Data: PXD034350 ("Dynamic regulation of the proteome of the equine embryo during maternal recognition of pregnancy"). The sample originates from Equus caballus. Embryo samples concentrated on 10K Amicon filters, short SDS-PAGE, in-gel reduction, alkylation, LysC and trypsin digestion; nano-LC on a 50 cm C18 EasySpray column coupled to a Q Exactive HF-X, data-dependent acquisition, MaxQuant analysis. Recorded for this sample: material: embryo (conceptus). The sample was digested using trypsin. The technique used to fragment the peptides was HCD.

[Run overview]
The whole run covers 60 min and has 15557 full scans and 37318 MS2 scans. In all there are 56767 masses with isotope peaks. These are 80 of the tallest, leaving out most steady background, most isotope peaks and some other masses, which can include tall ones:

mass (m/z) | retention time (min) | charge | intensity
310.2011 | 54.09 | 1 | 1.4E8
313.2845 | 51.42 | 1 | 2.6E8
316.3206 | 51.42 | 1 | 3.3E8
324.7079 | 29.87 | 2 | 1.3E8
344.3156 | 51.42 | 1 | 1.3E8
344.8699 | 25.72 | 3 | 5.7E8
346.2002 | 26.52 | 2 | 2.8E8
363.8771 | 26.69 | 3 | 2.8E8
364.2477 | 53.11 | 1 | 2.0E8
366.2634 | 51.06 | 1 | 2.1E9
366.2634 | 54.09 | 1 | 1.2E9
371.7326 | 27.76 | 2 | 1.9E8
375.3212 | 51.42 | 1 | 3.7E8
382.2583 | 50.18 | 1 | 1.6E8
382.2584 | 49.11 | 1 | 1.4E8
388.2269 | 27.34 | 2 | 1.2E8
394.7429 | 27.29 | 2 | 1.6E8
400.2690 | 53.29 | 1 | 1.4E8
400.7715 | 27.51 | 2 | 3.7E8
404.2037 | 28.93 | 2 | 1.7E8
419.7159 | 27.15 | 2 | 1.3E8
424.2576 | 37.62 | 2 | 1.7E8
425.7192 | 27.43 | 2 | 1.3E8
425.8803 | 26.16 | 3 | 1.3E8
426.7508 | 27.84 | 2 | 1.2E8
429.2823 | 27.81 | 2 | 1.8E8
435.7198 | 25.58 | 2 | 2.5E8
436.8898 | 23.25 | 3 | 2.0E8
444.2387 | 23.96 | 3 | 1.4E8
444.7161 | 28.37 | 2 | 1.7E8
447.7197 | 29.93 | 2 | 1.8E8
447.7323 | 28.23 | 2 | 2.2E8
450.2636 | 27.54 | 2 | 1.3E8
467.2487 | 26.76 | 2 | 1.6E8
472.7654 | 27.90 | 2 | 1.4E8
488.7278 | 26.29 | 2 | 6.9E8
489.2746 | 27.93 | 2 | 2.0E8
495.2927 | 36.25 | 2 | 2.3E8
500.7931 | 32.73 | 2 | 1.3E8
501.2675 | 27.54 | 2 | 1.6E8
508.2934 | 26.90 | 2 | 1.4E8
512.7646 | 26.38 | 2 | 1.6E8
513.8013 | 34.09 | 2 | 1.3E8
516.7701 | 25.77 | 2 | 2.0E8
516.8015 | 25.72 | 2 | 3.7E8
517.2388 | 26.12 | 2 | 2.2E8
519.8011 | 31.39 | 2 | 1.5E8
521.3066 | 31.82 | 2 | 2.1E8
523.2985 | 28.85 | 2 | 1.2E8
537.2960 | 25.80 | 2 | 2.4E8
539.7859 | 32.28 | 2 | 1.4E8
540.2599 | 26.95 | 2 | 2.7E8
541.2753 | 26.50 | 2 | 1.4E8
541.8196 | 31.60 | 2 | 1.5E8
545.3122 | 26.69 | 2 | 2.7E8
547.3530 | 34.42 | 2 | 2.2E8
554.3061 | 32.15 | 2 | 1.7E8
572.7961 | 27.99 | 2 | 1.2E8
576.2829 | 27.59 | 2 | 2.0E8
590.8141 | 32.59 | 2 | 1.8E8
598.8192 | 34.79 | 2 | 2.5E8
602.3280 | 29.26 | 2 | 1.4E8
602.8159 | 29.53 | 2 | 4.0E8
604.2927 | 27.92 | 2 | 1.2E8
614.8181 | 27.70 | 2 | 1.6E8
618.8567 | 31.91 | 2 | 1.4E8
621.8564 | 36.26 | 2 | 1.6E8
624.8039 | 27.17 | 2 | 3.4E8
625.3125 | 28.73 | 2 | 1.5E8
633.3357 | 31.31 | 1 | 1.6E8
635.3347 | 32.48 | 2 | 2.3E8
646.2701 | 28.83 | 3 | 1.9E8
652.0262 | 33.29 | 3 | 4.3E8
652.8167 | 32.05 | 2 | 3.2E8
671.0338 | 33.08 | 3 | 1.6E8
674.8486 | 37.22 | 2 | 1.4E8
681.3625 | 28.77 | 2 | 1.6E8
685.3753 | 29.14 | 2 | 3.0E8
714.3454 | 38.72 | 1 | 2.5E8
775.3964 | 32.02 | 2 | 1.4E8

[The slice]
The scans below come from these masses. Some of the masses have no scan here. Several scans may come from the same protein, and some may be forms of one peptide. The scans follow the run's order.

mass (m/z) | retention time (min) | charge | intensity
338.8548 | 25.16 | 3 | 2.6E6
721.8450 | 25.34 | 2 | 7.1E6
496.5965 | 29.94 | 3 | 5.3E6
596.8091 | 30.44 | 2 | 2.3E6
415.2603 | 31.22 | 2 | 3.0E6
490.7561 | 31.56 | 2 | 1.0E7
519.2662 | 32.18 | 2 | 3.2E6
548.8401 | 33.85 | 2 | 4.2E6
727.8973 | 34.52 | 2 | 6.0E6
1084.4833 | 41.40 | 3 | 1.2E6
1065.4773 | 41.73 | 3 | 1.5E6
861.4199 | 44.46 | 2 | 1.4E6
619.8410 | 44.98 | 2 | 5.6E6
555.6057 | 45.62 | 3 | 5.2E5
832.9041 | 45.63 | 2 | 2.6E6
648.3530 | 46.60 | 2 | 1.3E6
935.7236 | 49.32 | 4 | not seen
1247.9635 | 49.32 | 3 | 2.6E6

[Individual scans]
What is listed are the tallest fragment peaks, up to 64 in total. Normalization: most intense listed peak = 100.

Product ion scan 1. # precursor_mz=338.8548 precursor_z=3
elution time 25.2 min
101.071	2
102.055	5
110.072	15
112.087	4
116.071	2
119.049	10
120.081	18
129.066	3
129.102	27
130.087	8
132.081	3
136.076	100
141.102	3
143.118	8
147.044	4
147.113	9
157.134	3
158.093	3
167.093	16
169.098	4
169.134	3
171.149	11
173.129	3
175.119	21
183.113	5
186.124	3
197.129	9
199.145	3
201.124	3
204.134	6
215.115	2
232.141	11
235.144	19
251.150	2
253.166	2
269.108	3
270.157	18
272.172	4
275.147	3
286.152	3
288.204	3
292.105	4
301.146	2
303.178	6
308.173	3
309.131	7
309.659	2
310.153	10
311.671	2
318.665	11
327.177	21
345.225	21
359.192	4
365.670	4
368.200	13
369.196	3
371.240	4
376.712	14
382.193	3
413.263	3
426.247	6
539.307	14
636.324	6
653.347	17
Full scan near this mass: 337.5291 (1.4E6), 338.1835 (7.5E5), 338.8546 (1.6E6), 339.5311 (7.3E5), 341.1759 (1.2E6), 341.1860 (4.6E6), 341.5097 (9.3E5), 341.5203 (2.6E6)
Ions assigned: [(110.07, "H immonium"), (112.09, "R-NH3 immonium"), (136.08, "Y immonium"), (158.09, "y1-NH3"), (171.15, "int. VV-CO"), (175.12, "y1"), (199.15, "int. VV"), (215.12, "y2-NH3"), (232.14, "y2"), (235.14, "a2"), (270.16, "y4²⁺"), (308.17, "int. H[Carbamidomethyl]L"), (309.13, "int. NH[Carbamidomethyl]"), (318.67, "y5-NH3²⁺"), (327.18, "y5²⁺"), (345.23, "y3"), (368.20, "y6-NH3²⁺"), (376.71, "y6²⁺"), (426.25, "y7²⁺"), (539.31, "y4"), (636.32, "y5-NH3"), (653.35, "y5")]
Candidates, best first:
1. YVVNH[Carbamidomethyl]LGR (confidence 90%)
Protein: NADH dehydrogenase [ubiquinone] 1 alpha subcomplex subunit 9, mitochondrial (K9K273)

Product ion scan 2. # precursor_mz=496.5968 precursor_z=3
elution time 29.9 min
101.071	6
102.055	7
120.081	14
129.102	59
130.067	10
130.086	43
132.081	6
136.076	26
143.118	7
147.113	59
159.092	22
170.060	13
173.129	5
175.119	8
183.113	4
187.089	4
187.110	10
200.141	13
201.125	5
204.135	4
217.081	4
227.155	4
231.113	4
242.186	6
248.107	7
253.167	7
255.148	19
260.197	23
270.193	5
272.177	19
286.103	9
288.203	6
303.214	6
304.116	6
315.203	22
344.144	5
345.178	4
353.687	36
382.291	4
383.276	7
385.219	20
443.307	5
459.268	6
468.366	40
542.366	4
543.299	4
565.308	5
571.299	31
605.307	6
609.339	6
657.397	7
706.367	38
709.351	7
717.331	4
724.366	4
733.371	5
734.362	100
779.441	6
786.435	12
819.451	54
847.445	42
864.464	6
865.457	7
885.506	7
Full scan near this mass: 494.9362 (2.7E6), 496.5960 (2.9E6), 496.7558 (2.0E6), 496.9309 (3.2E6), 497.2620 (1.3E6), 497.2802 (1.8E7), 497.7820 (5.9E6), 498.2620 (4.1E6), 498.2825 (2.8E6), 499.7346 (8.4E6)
Ions assigned: [(102.06, "E immonium"), (129.10, "y1-H2O"), (130.09, "y1-NH3"), (147.11, "y1"), (159.09, "W immonium"), (200.14, "y2-H2O"), (201.13, "y2-NH3"), (272.18, "a2"), (286.10, "int. SSE-H2O"), (304.12, "int. SSE"), (315.20, "y3"), (344.14, "int. VED"), (542.37, "y5"), (657.40, "y6"), (786.44, "y7"), (885.51, "y8")]
Candidates, best first:
1. WLSSEVEDVKPAK (confidence 99%)
Protein: NADH dehydrogenase [ubiquinone] 1 alpha subcomplex subunit 9, mitochondrial (K9K273)
Likely also present: IRDWYLK (2+, m/z 497.28): y2 260.20, b2 270.19, b3 385.22, b4 571.30, y4 609.34, y5 724.37, b5 734.36, b6 847.45

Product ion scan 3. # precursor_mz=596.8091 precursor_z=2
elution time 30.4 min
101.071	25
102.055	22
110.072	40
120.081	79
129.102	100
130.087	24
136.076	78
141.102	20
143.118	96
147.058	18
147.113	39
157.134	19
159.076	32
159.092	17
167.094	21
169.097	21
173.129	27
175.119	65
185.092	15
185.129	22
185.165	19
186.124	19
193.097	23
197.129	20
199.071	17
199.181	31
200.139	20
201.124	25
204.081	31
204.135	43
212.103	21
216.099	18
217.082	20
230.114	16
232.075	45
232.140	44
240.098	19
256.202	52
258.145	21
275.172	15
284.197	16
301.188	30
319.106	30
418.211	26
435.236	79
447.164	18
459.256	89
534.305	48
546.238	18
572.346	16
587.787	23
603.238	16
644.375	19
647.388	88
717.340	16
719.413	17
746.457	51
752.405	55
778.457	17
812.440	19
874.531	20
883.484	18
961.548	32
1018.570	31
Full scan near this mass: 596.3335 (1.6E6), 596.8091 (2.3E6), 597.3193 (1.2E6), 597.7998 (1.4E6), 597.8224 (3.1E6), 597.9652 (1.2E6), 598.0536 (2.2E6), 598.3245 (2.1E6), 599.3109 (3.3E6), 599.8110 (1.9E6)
Ions assigned: [(101.07, "Q immonium"), (136.08, "Y immonium"), (147.06, "a1"), (175.12, "y1"), (204.08, "a2"), (232.08, "b2"), (319.11, "b3"), (418.21, "y3-NH3"), (435.24, "y3"), (447.16, "b4"), (534.31, "y4"), (546.24, "b5"), (647.39, "y5"), (746.46, "y6"), (961.55, "y8"), (1018.57, "y9")]
Candidates, best first:
1. [Carbamyl]-MGSQVIVPYR (confidence 85%)
Protein: NADH dehydrogenase [ubiquinone] 1 alpha subcomplex subunit 9, mitochondrial (K9K273)

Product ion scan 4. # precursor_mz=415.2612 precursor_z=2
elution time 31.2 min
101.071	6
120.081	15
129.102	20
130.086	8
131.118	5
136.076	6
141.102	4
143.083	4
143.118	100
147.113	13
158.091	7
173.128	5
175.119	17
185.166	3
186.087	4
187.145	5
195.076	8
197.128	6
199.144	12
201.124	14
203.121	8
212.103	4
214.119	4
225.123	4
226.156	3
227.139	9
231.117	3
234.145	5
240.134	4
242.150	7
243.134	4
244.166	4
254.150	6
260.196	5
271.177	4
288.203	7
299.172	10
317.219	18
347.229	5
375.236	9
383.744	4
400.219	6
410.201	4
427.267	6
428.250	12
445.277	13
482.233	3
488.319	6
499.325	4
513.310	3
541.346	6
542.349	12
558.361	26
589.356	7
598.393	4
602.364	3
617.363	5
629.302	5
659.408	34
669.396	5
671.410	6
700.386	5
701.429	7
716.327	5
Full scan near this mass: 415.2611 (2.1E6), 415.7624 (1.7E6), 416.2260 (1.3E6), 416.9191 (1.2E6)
Ions assigned: [(101.07, "Q immonium"), (129.10, "y1-H2O"), (130.09, "y1-NH3"), (143.12, "a1"), (147.11, "y1"), (158.09, "int. QG-CO"), (186.09, "int. QG"), (242.15, "int. IQ"), (244.17, "a2"), (254.15, "b2-H2O"), (260.20, "y2"), (299.17, "int. IQG"), (317.22, "y3"), (400.22, "int. TIQG"), (427.27, "y4-H2O"), (428.25, "y4-NH3"), (445.28, "y4"), (558.36, "y5"), (659.41, "y6")]
Candidates, best first:
1. [Carbamidomethyl]-LTIQGLK (confidence 90%)
Protein: Aconitate hydratase, mitochondrial (ACO2, A0A9L0RDF4)

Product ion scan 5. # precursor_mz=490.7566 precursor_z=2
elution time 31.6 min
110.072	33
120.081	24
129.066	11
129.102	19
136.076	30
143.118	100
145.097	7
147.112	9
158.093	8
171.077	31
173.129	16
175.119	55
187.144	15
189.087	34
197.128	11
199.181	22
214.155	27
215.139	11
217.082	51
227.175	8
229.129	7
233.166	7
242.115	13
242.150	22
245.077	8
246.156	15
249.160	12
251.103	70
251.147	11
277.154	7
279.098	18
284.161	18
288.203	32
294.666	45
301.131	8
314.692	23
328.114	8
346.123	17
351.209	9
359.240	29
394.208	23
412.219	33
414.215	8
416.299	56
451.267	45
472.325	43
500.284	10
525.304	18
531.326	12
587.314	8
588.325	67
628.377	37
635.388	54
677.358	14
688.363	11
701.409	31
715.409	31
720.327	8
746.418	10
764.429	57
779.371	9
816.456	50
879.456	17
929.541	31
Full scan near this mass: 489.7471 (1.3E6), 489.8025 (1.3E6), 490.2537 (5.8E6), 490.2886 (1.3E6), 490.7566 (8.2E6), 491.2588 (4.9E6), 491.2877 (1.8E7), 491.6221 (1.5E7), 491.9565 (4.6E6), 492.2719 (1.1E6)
Ions assigned: [(136.08, "Y immonium"), (158.09, "y1-NH3"), (175.12, "y1"), (189.09, "a2"), (217.08, "b2"), (229.13, "y2-NH3"), (246.16, "y2"), (328.11, "b3-H2O"), (346.12, "b3"), (359.24, "y3"), (472.33, "y4"), (635.39, "y5"), (746.42, "y6-H2O"), (764.43, "y6"), (879.46, "y7")]
Candidates, best first:
1. TDEYLLAR (confidence 99%)
Protein: DAB adaptor protein 2 (DAB2, A0A9L0RRQ4)

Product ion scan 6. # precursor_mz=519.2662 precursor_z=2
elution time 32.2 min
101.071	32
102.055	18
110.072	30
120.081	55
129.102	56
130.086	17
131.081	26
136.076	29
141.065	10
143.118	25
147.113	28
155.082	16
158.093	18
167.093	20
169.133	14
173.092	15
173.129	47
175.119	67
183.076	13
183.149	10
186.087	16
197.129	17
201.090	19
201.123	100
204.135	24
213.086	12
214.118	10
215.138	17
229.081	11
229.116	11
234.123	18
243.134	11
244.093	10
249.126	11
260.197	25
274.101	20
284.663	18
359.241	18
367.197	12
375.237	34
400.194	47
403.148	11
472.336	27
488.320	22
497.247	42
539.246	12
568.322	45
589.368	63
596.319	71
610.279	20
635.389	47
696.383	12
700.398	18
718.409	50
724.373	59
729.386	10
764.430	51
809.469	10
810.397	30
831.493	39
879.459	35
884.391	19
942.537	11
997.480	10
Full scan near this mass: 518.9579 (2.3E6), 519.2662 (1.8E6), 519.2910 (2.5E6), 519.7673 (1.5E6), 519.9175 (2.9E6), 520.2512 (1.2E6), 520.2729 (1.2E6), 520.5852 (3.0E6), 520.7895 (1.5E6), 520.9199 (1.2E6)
Relative to scan 5, this peptide measures about 57.02 Da heavier. Shared peaks include scan 5's y1, y3, y5, y6 and y7. Moved by the same mass: that scan's b2 to 274.10, b3 to 403.15.
Ions assigned: [(102.06, "E immonium"), (131.08, "a1"), (136.08, "Y immonium"), (158.09, "y1-NH3"), (175.12, "y1"), (274.10, "b2"), (359.24, "y3"), (403.15, "b3"), (635.39, "y5"), (764.43, "y6"), (879.46, "y7")]
Candidates, best first:
1. [Carbamidomethyl]-TDEYLLAR (confidence 80%)
2. TD[Carbamidomethyl]EYLLAR (confidence 5%)
Localization is not certain.
Protein: DAB adaptor protein 2 (DAB2, A0A9L0RRQ4)

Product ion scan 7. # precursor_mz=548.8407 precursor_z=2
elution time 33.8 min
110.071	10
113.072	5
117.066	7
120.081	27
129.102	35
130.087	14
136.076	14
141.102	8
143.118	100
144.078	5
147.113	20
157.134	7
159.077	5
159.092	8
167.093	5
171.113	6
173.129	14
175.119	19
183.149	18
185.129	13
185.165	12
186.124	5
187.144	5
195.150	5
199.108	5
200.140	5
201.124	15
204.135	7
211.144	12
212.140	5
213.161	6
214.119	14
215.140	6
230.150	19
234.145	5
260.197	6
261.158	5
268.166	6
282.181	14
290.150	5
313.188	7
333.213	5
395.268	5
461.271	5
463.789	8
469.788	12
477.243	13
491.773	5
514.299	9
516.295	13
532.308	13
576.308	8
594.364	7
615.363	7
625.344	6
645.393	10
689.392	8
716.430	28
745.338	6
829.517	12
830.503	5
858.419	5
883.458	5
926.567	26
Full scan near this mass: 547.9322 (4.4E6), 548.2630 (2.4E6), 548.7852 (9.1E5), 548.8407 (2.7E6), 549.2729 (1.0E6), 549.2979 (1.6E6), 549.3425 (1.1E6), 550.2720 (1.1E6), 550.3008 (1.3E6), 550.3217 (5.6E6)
Ions assigned: [(129.10, "y1-H2O"), (130.09, "y1-NH3"), (143.12, "a1"), (147.11, "y1"), (171.11, "b1"), (234.15, "y2"), (268.17, "b2"), (282.18, "int. PLA"), (313.19, "int. IAQ"), (333.21, "y3"), (395.27, "int. PLAI"), (461.27, "y4"), (463.79, "y9²⁺"), (514.30, "y5-H2O"), (532.31, "y5"), (594.36, "int. PLAIAQ"), (645.39, "y6"), (716.43, "y7"), (829.52, "y8"), (926.57, "y9")]
Candidates, best first:
1. [Carbamidomethyl]-IPLAIAQVSK (confidence 90%)
Protein: NADH dehydrogenase [ubiquinone] 1 alpha subcomplex subunit 9, mitochondrial (K9K273)

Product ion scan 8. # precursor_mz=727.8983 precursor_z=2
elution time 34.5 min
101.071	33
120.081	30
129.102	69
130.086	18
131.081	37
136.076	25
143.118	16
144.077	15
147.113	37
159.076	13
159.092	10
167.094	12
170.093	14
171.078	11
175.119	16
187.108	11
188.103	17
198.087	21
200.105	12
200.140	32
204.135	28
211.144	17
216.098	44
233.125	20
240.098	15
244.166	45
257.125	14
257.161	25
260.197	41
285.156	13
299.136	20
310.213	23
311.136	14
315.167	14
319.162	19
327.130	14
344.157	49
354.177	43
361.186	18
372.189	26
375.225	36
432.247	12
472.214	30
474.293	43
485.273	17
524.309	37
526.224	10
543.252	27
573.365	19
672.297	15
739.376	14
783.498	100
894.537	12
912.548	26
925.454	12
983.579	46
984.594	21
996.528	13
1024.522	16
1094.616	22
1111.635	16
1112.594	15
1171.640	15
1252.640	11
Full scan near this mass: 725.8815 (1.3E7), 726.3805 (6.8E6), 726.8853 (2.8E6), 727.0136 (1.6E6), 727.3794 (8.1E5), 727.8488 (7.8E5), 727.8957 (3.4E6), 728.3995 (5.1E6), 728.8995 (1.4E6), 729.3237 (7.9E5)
Ions assigned: [(101.07, "Q immonium"), (129.10, "y1-H2O"), (130.09, "y1-NH3"), (131.08, "a1"), (147.11, "y1"), (159.08, "b1"), (188.10, "a2"), (198.09, "b2-H2O"), (200.11, "int. QA"), (211.14, "int. PL"), (216.10, "b2"), (257.13, "int. QQ"), (260.20, "y2"), (310.21, "int. PLV"), (327.13, "b3-NH3"), (344.16, "b3"), (375.23, "y3"), (472.21, "b4"), (474.29, "y4"), (524.31, "int. PLVVD"), (526.22, "b5-NH3"), (543.25, "b5"), (573.37, "y5"), (672.30, "b6"), (783.50, "y7"), (894.54, "y8-H2O"), (912.55, "y8"), (983.58, "y9"), (1094.62, "y10-NH3"), (1111.64, "y10")]
Candidates, best first:
1. [Carbamidomethyl]-TGQQAEPLVVDLK (confidence 85%)
Protein: DAB adaptor protein 2 (DAB2, A0A9L0RRQ4)

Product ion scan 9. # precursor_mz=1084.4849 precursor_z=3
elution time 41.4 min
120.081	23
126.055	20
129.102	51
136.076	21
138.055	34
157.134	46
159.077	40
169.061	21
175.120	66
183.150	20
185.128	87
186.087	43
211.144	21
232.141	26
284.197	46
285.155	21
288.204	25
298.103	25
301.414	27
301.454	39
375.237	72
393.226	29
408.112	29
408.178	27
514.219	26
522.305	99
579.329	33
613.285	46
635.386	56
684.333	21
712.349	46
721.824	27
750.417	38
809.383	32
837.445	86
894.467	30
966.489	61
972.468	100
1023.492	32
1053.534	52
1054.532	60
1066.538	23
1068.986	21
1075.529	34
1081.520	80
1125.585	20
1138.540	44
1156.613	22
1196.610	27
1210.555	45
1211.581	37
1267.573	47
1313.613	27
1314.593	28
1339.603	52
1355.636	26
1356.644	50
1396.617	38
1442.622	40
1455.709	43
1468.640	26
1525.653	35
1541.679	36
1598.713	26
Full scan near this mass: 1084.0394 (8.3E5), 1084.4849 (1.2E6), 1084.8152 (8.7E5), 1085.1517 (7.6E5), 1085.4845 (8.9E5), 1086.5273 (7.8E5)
Ions assigned: [(120.08, "F immonium"), (136.08, "Y immonium"), (157.13, "a2"), (175.12, "y1"), (185.13, "b2"), (186.09, "int. GQ"), (284.20, "b3"), (285.16, "int. VGQ"), (288.20, "y2"), (375.24, "y3"), (522.31, "y4"), (635.39, "y5"), (721.82, "b12²⁺"), (750.42, "y6"), (809.38, "b7"), (837.45, "y7"), (966.49, "y8"), (972.47, "b8"), (1081.52, "y9"), (1210.56, "y10"), (1339.60, "y11"), (1442.62, "b12"), (1525.65, "y12"), (1541.68, "b13"), (1598.71, "b14")]
Candidates, best first:
1. ALVLDC[Carbamidomethyl]HYPEDEVGQE[Carbamidomethyl]EEDESDIFSIR (confidence 25%)
2. ALVLDC[Carbamidomethyl]HYPEDEVGQEE[Carbamidomethyl]EDESDIFSIR (confidence 15%)
3. ALVLDC[Carbamidomethyl]HYPEDEVGQEEED[Carbamidomethyl]ESDIFSIR (confidence 15%)
4. ALVLDC[Carbamidomethyl]HYPEDEVGQEEE[Carbamidomethyl]DESDIFSIR (confidence 10%)
Localization is not certain.
Protein: Complement component 1 Q subcomponent-binding protein, mitochondrial (C1QBP, F7AJM6), if the peptide is right

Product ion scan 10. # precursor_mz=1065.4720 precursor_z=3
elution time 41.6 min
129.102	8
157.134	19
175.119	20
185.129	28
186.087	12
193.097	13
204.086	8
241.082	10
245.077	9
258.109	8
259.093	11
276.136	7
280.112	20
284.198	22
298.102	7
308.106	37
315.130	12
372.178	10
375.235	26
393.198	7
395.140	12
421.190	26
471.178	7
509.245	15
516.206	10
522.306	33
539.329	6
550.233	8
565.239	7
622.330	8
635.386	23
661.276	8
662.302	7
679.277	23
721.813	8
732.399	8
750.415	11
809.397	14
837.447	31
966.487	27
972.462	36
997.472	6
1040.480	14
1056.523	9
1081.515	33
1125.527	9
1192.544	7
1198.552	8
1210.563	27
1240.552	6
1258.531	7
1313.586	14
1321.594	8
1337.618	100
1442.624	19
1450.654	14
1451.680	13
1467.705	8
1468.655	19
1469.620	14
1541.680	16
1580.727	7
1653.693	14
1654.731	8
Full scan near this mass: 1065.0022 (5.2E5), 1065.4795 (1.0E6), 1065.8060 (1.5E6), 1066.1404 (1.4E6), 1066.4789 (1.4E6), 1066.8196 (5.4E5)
Ions assigned: [(157.13, "a2"), (175.12, "y1"), (185.13, "b2"), (186.09, "int. GQ"), (241.08, "int. EE-H2O"), (245.08, "int. ED"), (258.11, "int. QE"), (259.09, "int. EE"), (284.20, "b3"), (315.13, "int. GQE"), (375.24, "y3"), (522.31, "y4"), (635.39, "y5"), (721.81, "b12²⁺"), (732.40, "y6-H2O"), (750.42, "y6"), (809.40, "b7"), (837.45, "y7"), (966.49, "y8"), (972.46, "b8"), (1081.52, "y9"), (1192.54, "y10-H2O"), (1198.55, "b10"), (1210.56, "y10"), (1313.59, "b11"), (1321.59, "y11-H2O"), (1442.62, "b12"), (1468.66, "y12"), (1541.68, "b13")]
Candidates, best first:
1. ALVLDC[Carbamidomethyl]HYPEDEVGQEEEDESDIFSIR (confidence 99%)
Protein: Complement component 1 Q subcomponent-binding protein, mitochondrial (C1QBP, F7AJM6)

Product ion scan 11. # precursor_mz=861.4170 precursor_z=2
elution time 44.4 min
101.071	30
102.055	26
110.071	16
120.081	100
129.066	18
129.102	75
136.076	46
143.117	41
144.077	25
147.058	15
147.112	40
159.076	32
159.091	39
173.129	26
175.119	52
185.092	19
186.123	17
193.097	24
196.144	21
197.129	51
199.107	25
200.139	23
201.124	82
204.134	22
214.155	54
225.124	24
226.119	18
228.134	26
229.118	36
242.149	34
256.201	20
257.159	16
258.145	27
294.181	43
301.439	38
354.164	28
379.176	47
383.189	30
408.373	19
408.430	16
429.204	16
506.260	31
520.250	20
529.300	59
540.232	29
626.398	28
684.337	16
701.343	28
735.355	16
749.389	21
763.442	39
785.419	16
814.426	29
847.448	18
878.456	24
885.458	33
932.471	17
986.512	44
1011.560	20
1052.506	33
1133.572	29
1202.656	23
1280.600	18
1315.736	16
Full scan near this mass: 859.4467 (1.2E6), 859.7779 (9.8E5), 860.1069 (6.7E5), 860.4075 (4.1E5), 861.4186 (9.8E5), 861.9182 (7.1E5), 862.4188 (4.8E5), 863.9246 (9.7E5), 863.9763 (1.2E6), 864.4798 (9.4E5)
Ions assigned: [(120.08, "F immonium"), (129.10, "y1-H2O"), (147.11, "y1"), (201.12, "a2"), (229.12, "b2"), (383.19, "int. LD[Carbamidomethyl]P"), (529.30, "y5"), (701.34, "y6"), (814.43, "y7"), (885.46, "y8"), (986.51, "y9"), (1133.57, "y10")]
Candidates, best first:
1. DISSDAFTALD[Carbamidomethyl]PLGDK (confidence 75%)
Protein: DAB adaptor protein 2 (DAB2, A0A9L0RRQ4), if the peptide is right

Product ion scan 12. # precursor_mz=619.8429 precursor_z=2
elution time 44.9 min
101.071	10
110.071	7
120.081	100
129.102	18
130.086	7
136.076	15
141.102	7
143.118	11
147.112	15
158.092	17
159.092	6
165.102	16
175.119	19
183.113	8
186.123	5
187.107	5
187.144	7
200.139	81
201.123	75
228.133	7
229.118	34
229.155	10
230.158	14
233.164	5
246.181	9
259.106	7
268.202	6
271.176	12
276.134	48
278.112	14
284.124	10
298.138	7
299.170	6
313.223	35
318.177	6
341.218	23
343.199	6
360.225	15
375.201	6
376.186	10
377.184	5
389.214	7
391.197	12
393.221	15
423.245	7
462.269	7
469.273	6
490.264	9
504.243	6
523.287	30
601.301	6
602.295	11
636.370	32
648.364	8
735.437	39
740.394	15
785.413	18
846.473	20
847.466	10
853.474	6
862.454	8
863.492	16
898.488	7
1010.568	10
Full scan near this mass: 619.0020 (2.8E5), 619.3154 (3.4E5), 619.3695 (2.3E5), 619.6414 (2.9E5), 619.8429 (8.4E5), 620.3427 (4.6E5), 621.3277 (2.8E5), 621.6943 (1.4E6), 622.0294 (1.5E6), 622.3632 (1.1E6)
Ions assigned: [(101.07, "Q immonium"), (120.08, "F immonium"), (129.10, "y1-H2O"), (130.09, "y1-NH3"), (136.08, "Y immonium"), (147.11, "y1"), (200.14, "int. QV-CO"), (201.12, "a2"), (228.13, "int. QV"), (229.12, "b2"), (229.16, "y2-NH3"), (246.18, "y2"), (276.13, "int. FQ"), (278.11, "int. YN"), (341.22, "int. QVI"), (343.20, "y3-NH3"), (360.23, "y3"), (375.20, "int. FQV"), (376.19, "b3"), (377.18, "int. YNV"), (391.20, "int. IYN"), (490.26, "int. VIYN"), (504.24, "b4"), (523.29, "y4"), (636.37, "y5"), (735.44, "y6"), (846.47, "y7-NH3"), (863.49, "y7"), (1010.57, "y8")]
Candidates, best first:
1. DLFQVIYNVK (confidence 99%)
Protein: DAB adaptor protein 2 (DAB2, A0A9L0RRQ4)

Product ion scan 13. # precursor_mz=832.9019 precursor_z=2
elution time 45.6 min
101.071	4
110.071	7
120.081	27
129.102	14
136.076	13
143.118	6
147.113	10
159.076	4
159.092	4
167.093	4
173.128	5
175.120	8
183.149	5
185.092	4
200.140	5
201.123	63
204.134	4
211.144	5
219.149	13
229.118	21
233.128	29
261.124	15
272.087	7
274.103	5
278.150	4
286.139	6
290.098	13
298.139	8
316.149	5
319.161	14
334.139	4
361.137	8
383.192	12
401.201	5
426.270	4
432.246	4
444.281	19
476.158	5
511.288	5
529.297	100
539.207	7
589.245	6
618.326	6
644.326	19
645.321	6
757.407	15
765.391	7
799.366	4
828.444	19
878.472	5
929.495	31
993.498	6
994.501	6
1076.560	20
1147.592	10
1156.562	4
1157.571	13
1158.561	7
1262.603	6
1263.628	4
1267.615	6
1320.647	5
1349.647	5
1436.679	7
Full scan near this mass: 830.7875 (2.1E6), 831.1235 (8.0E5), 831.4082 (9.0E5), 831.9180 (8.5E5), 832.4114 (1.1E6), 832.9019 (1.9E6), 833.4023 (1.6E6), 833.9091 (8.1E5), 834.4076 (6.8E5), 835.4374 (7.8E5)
Ions assigned: [(120.08, "F immonium"), (129.10, "y1-H2O"), (147.11, "y1"), (183.15, "int. PL-CO"), (201.12, "a2"), (211.14, "int. PL"), (229.12, "b2"), (272.09, "int. SSD-H2O"), (274.10, "int. SDA"), (286.14, "int. LGD"), (290.10, "int. SSD"), (298.14, "b3-H2O"), (316.15, "b3"), (319.16, "y3"), (334.14, "int. DAF"), (361.14, "int. SSDA"), (383.19, "int. DPLG"), (401.20, "int. TALD"), (432.25, "y4"), (511.29, "y5-H2O"), (529.30, "y5"), (589.25, "b6"), (644.33, "y6"), (757.41, "y7"), (828.44, "y8"), (929.50, "y9"), (1076.56, "y10"), (1147.59, "y11"), (1349.65, "y13"), (1436.68, "y14")]
Candidates, best first:
1. DISSDAFTALDPLGDK (confidence 99%)
Protein: DAB adaptor protein 2 (DAB2, A0A9L0RRQ4)

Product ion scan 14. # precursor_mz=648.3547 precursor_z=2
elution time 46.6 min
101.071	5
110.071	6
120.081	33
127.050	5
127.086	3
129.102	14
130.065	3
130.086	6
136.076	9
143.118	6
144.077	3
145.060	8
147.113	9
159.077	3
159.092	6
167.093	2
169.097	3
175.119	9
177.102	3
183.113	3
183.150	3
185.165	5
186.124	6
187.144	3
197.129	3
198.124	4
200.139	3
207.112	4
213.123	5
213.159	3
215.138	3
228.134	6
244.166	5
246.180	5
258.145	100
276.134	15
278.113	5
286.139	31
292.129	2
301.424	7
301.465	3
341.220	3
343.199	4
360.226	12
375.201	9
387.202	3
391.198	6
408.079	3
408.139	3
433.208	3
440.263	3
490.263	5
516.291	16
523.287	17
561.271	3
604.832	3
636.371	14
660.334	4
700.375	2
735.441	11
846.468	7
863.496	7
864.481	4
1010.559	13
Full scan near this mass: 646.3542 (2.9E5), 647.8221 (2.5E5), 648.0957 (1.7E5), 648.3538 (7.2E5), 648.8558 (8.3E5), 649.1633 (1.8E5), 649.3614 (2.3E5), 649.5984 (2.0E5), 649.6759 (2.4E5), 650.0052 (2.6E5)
Ions assigned: [(101.07, "Q immonium"), (120.08, "F immonium"), (129.10, "y1-H2O"), (130.09, "y1-NH3"), (136.08, "Y immonium"), (145.06, "a1"), (147.11, "y1"), (185.17, "int. VI-CO"), (200.14, "int. QV-CO"), (213.16, "int. VI"), (228.13, "int. QV"), (246.18, "y2"), (258.15, "a2"), (276.13, "int. FQ"), (278.11, "int. YN"), (286.14, "b2"), (341.22, "int. QVI"), (343.20, "y3-NH3"), (360.23, "y3"), (375.20, "int. FQV"), (391.20, "int. IYN"), (433.21, "b3"), (490.26, "int. VIYN"), (523.29, "y4"), (561.27, "b4"), (636.37, "y5"), (660.33, "b5"), (735.44, "y6"), (846.47, "y7-NH3"), (863.50, "y7"), (1010.56, "y8")]
Candidates, best first:
1. [Carbamidomethyl]-DLFQVIYNVK (confidence 45%)
2. D[Carbamidomethyl]LFQVIYNVK (confidence 25%)
Localization is not certain.
Protein: DAB adaptor protein 2 (DAB2, A0A9L0RRQ4), if the peptide is right

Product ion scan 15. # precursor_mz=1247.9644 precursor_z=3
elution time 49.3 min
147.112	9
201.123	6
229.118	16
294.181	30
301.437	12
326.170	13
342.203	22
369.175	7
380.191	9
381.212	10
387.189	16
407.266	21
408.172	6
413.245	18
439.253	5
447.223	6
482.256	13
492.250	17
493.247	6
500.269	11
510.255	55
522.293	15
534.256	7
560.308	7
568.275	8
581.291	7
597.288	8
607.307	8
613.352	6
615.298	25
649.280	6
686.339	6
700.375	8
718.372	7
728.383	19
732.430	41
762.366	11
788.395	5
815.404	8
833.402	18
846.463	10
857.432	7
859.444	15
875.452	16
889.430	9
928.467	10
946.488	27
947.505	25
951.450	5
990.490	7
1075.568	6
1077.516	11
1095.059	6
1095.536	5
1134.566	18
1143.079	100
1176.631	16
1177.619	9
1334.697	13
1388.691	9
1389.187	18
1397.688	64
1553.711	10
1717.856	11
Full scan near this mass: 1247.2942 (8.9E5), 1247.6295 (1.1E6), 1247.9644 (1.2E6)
Ions assigned: [(147.11, "y1"), (201.12, "a2"), (229.12, "b2"), (294.18, "y2"), (326.17, "int. PLD"), (342.20, "b3"), (380.19, "int. PPGQ"), (381.21, "int. PPVS"), (387.19, "int. LASD"), (407.27, "y3"), (413.25, "b4"), (439.25, "int. PLDL"), (447.22, "int. DIFA"), (482.26, "b5-H2O"), (500.27, "b5"), (510.26, "int. PPVSE"), (522.29, "y4"), (568.28, "int. PPGQTS"), (597.29, "b6-H2O"), (607.31, "int. PPVSEP"), (615.30, "b6"), (728.38, "b7"), (732.43, "y6"), (846.46, "y7"), (857.43, "b8-H2O"), (859.44, "y16²⁺"), (875.45, "b8"), (928.47, "b9-H2O"), (946.49, "b9"), (947.51, "y8"), (1075.57, "y9"), (1134.57, "y22-NH3²⁺"), (1143.08, "y22²⁺"), (1176.63, "y10"), (1334.70, "y12"), (1388.69, "y27-H2O²⁺"), (1389.19, "y27-NH3²⁺"), (1397.69, "y27²⁺"), (1717.86, "y16")]
Candidates, best first:
1. DLLASDIFAPPVSEPPGQTSPTGQSATQTNPLDLFK as its M+2 isotope (confidence 99%)
Protein: DAB adaptor protein 2 (DAB2, A0A9L0RRQ4)

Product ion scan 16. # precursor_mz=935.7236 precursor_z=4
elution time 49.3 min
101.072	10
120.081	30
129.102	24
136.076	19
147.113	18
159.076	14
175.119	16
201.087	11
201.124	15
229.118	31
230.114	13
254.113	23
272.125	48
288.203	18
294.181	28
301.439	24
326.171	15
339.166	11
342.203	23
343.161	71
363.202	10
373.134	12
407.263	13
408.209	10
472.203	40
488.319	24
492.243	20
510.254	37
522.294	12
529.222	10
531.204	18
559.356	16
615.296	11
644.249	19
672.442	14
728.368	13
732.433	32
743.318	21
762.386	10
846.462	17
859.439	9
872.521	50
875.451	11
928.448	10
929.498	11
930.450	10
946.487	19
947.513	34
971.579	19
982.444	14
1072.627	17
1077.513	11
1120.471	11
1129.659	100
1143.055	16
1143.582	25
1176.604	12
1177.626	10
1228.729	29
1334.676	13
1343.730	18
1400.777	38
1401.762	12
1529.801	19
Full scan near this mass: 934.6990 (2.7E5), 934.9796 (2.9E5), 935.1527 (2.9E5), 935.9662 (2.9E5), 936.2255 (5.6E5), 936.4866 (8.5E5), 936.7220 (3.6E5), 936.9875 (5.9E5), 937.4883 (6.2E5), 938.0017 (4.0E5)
Ions assigned: [(101.07, "Q immonium"), (120.08, "F immonium"), (129.10, "y1-H2O"), (147.11, "y1"), (201.12, "a2"), (229.12, "b2"), (294.18, "y2"), (326.17, "int. PLD"), (342.20, "b3"), (343.16, "int. SPTG"), (407.26, "y3"), (510.25, "int. PPVSE"), (522.29, "y4"), (615.30, "b6"), (728.37, "b7"), (732.43, "y6"), (846.46, "y7"), (859.44, "y16²⁺"), (875.45, "b8"), (929.50, "y8-H2O"), (946.49, "b9"), (947.51, "y8"), (1143.06, "y22²⁺"), (1176.60, "y10"), (1334.68, "y12")]
Candidates, best first:
1. DLLASDIFAPPVSEPPGQTSPTGQSATQTNPLDLFK (confidence 90%)
Protein: DAB adaptor protein 2 (DAB2, A0A9L0RRQ4)

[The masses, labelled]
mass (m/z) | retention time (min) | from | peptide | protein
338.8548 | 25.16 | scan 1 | YVVNH[Carbamidomethyl]LGR | NADH dehydrogenase [ubiquinone] 1 alpha subcomplex subunit 9, mitochondrial (K9K273)
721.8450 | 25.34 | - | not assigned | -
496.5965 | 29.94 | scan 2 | WLSSEVEDVKPAK | NADH dehydrogenase [ubiquinone] 1 alpha subcomplex subunit 9, mitochondrial (K9K273)
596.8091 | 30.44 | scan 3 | [Carbamyl]-MGSQVIVPYR | NADH dehydrogenase [ubiquinone] 1 alpha subcomplex subunit 9, mitochondrial (K9K273)
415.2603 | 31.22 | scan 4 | [Carbamidomethyl]-LTIQGLK | ACO2
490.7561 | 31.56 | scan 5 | TDEYLLAR | DAB2
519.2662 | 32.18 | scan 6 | [Carbamidomethyl]-TDEYLLAR (site uncertain) | DAB2
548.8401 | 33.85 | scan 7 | [Carbamidomethyl]-IPLAIAQVSK | NADH dehydrogenase [ubiquinone] 1 alpha subcomplex subunit 9, mitochondrial (K9K273)
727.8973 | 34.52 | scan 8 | [Carbamidomethyl]-TGQQAEPLVVDLK | DAB2
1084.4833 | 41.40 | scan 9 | ALVLDC[Carbamidomethyl]HYPEDEVGQE[Carbamidomethyl]EEDESDIFSIR (only a guess) | C1QBP, if the peptide is right
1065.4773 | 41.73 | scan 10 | ALVLDC[Carbamidomethyl]HYPEDEVGQEEEDESDIFSIR | C1QBP
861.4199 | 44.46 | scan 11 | DISSDAFTALD[Carbamidomethyl]PLGDK (uncertain) | DAB2, if the peptide is right
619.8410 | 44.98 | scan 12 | DLFQVIYNVK | DAB2
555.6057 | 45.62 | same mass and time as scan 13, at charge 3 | DISSDAFTALDPLGDK | DAB2
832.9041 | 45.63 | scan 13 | DISSDAFTALDPLGDK | DAB2
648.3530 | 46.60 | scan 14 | [Carbamidomethyl]-DLFQVIYNVK (only a guess) | DAB2, if the peptide is right
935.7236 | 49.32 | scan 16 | DLLASDIFAPPVSEPPGQTSPTGQSATQTNPLDLFK | DAB2
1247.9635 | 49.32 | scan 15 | DLLASDIFAPPVSEPPGQTSPTGQSATQTNPLDLFK as its M+2 isotope | DAB2

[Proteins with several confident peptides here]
- Scans 1, 2, 3 and 7: 4 peptides of NADH dehydrogenase [ubiquinone] 1 alpha subcomplex subunit 9, mitochondrial (K9K273). These scans cover residues 68-85, 148-157 and 361-373 of its 377 residues.
- Scans 5, 6, 8, 12, 13, 15 and 16: 5 peptides of DAB adaptor protein 2 (DAB2, A0A9L0RRQ4). These scans cover residues 71-78, 187-209, 488-523 and 662-677 of its 801 residues. Scans 11 and 14 may belong here too.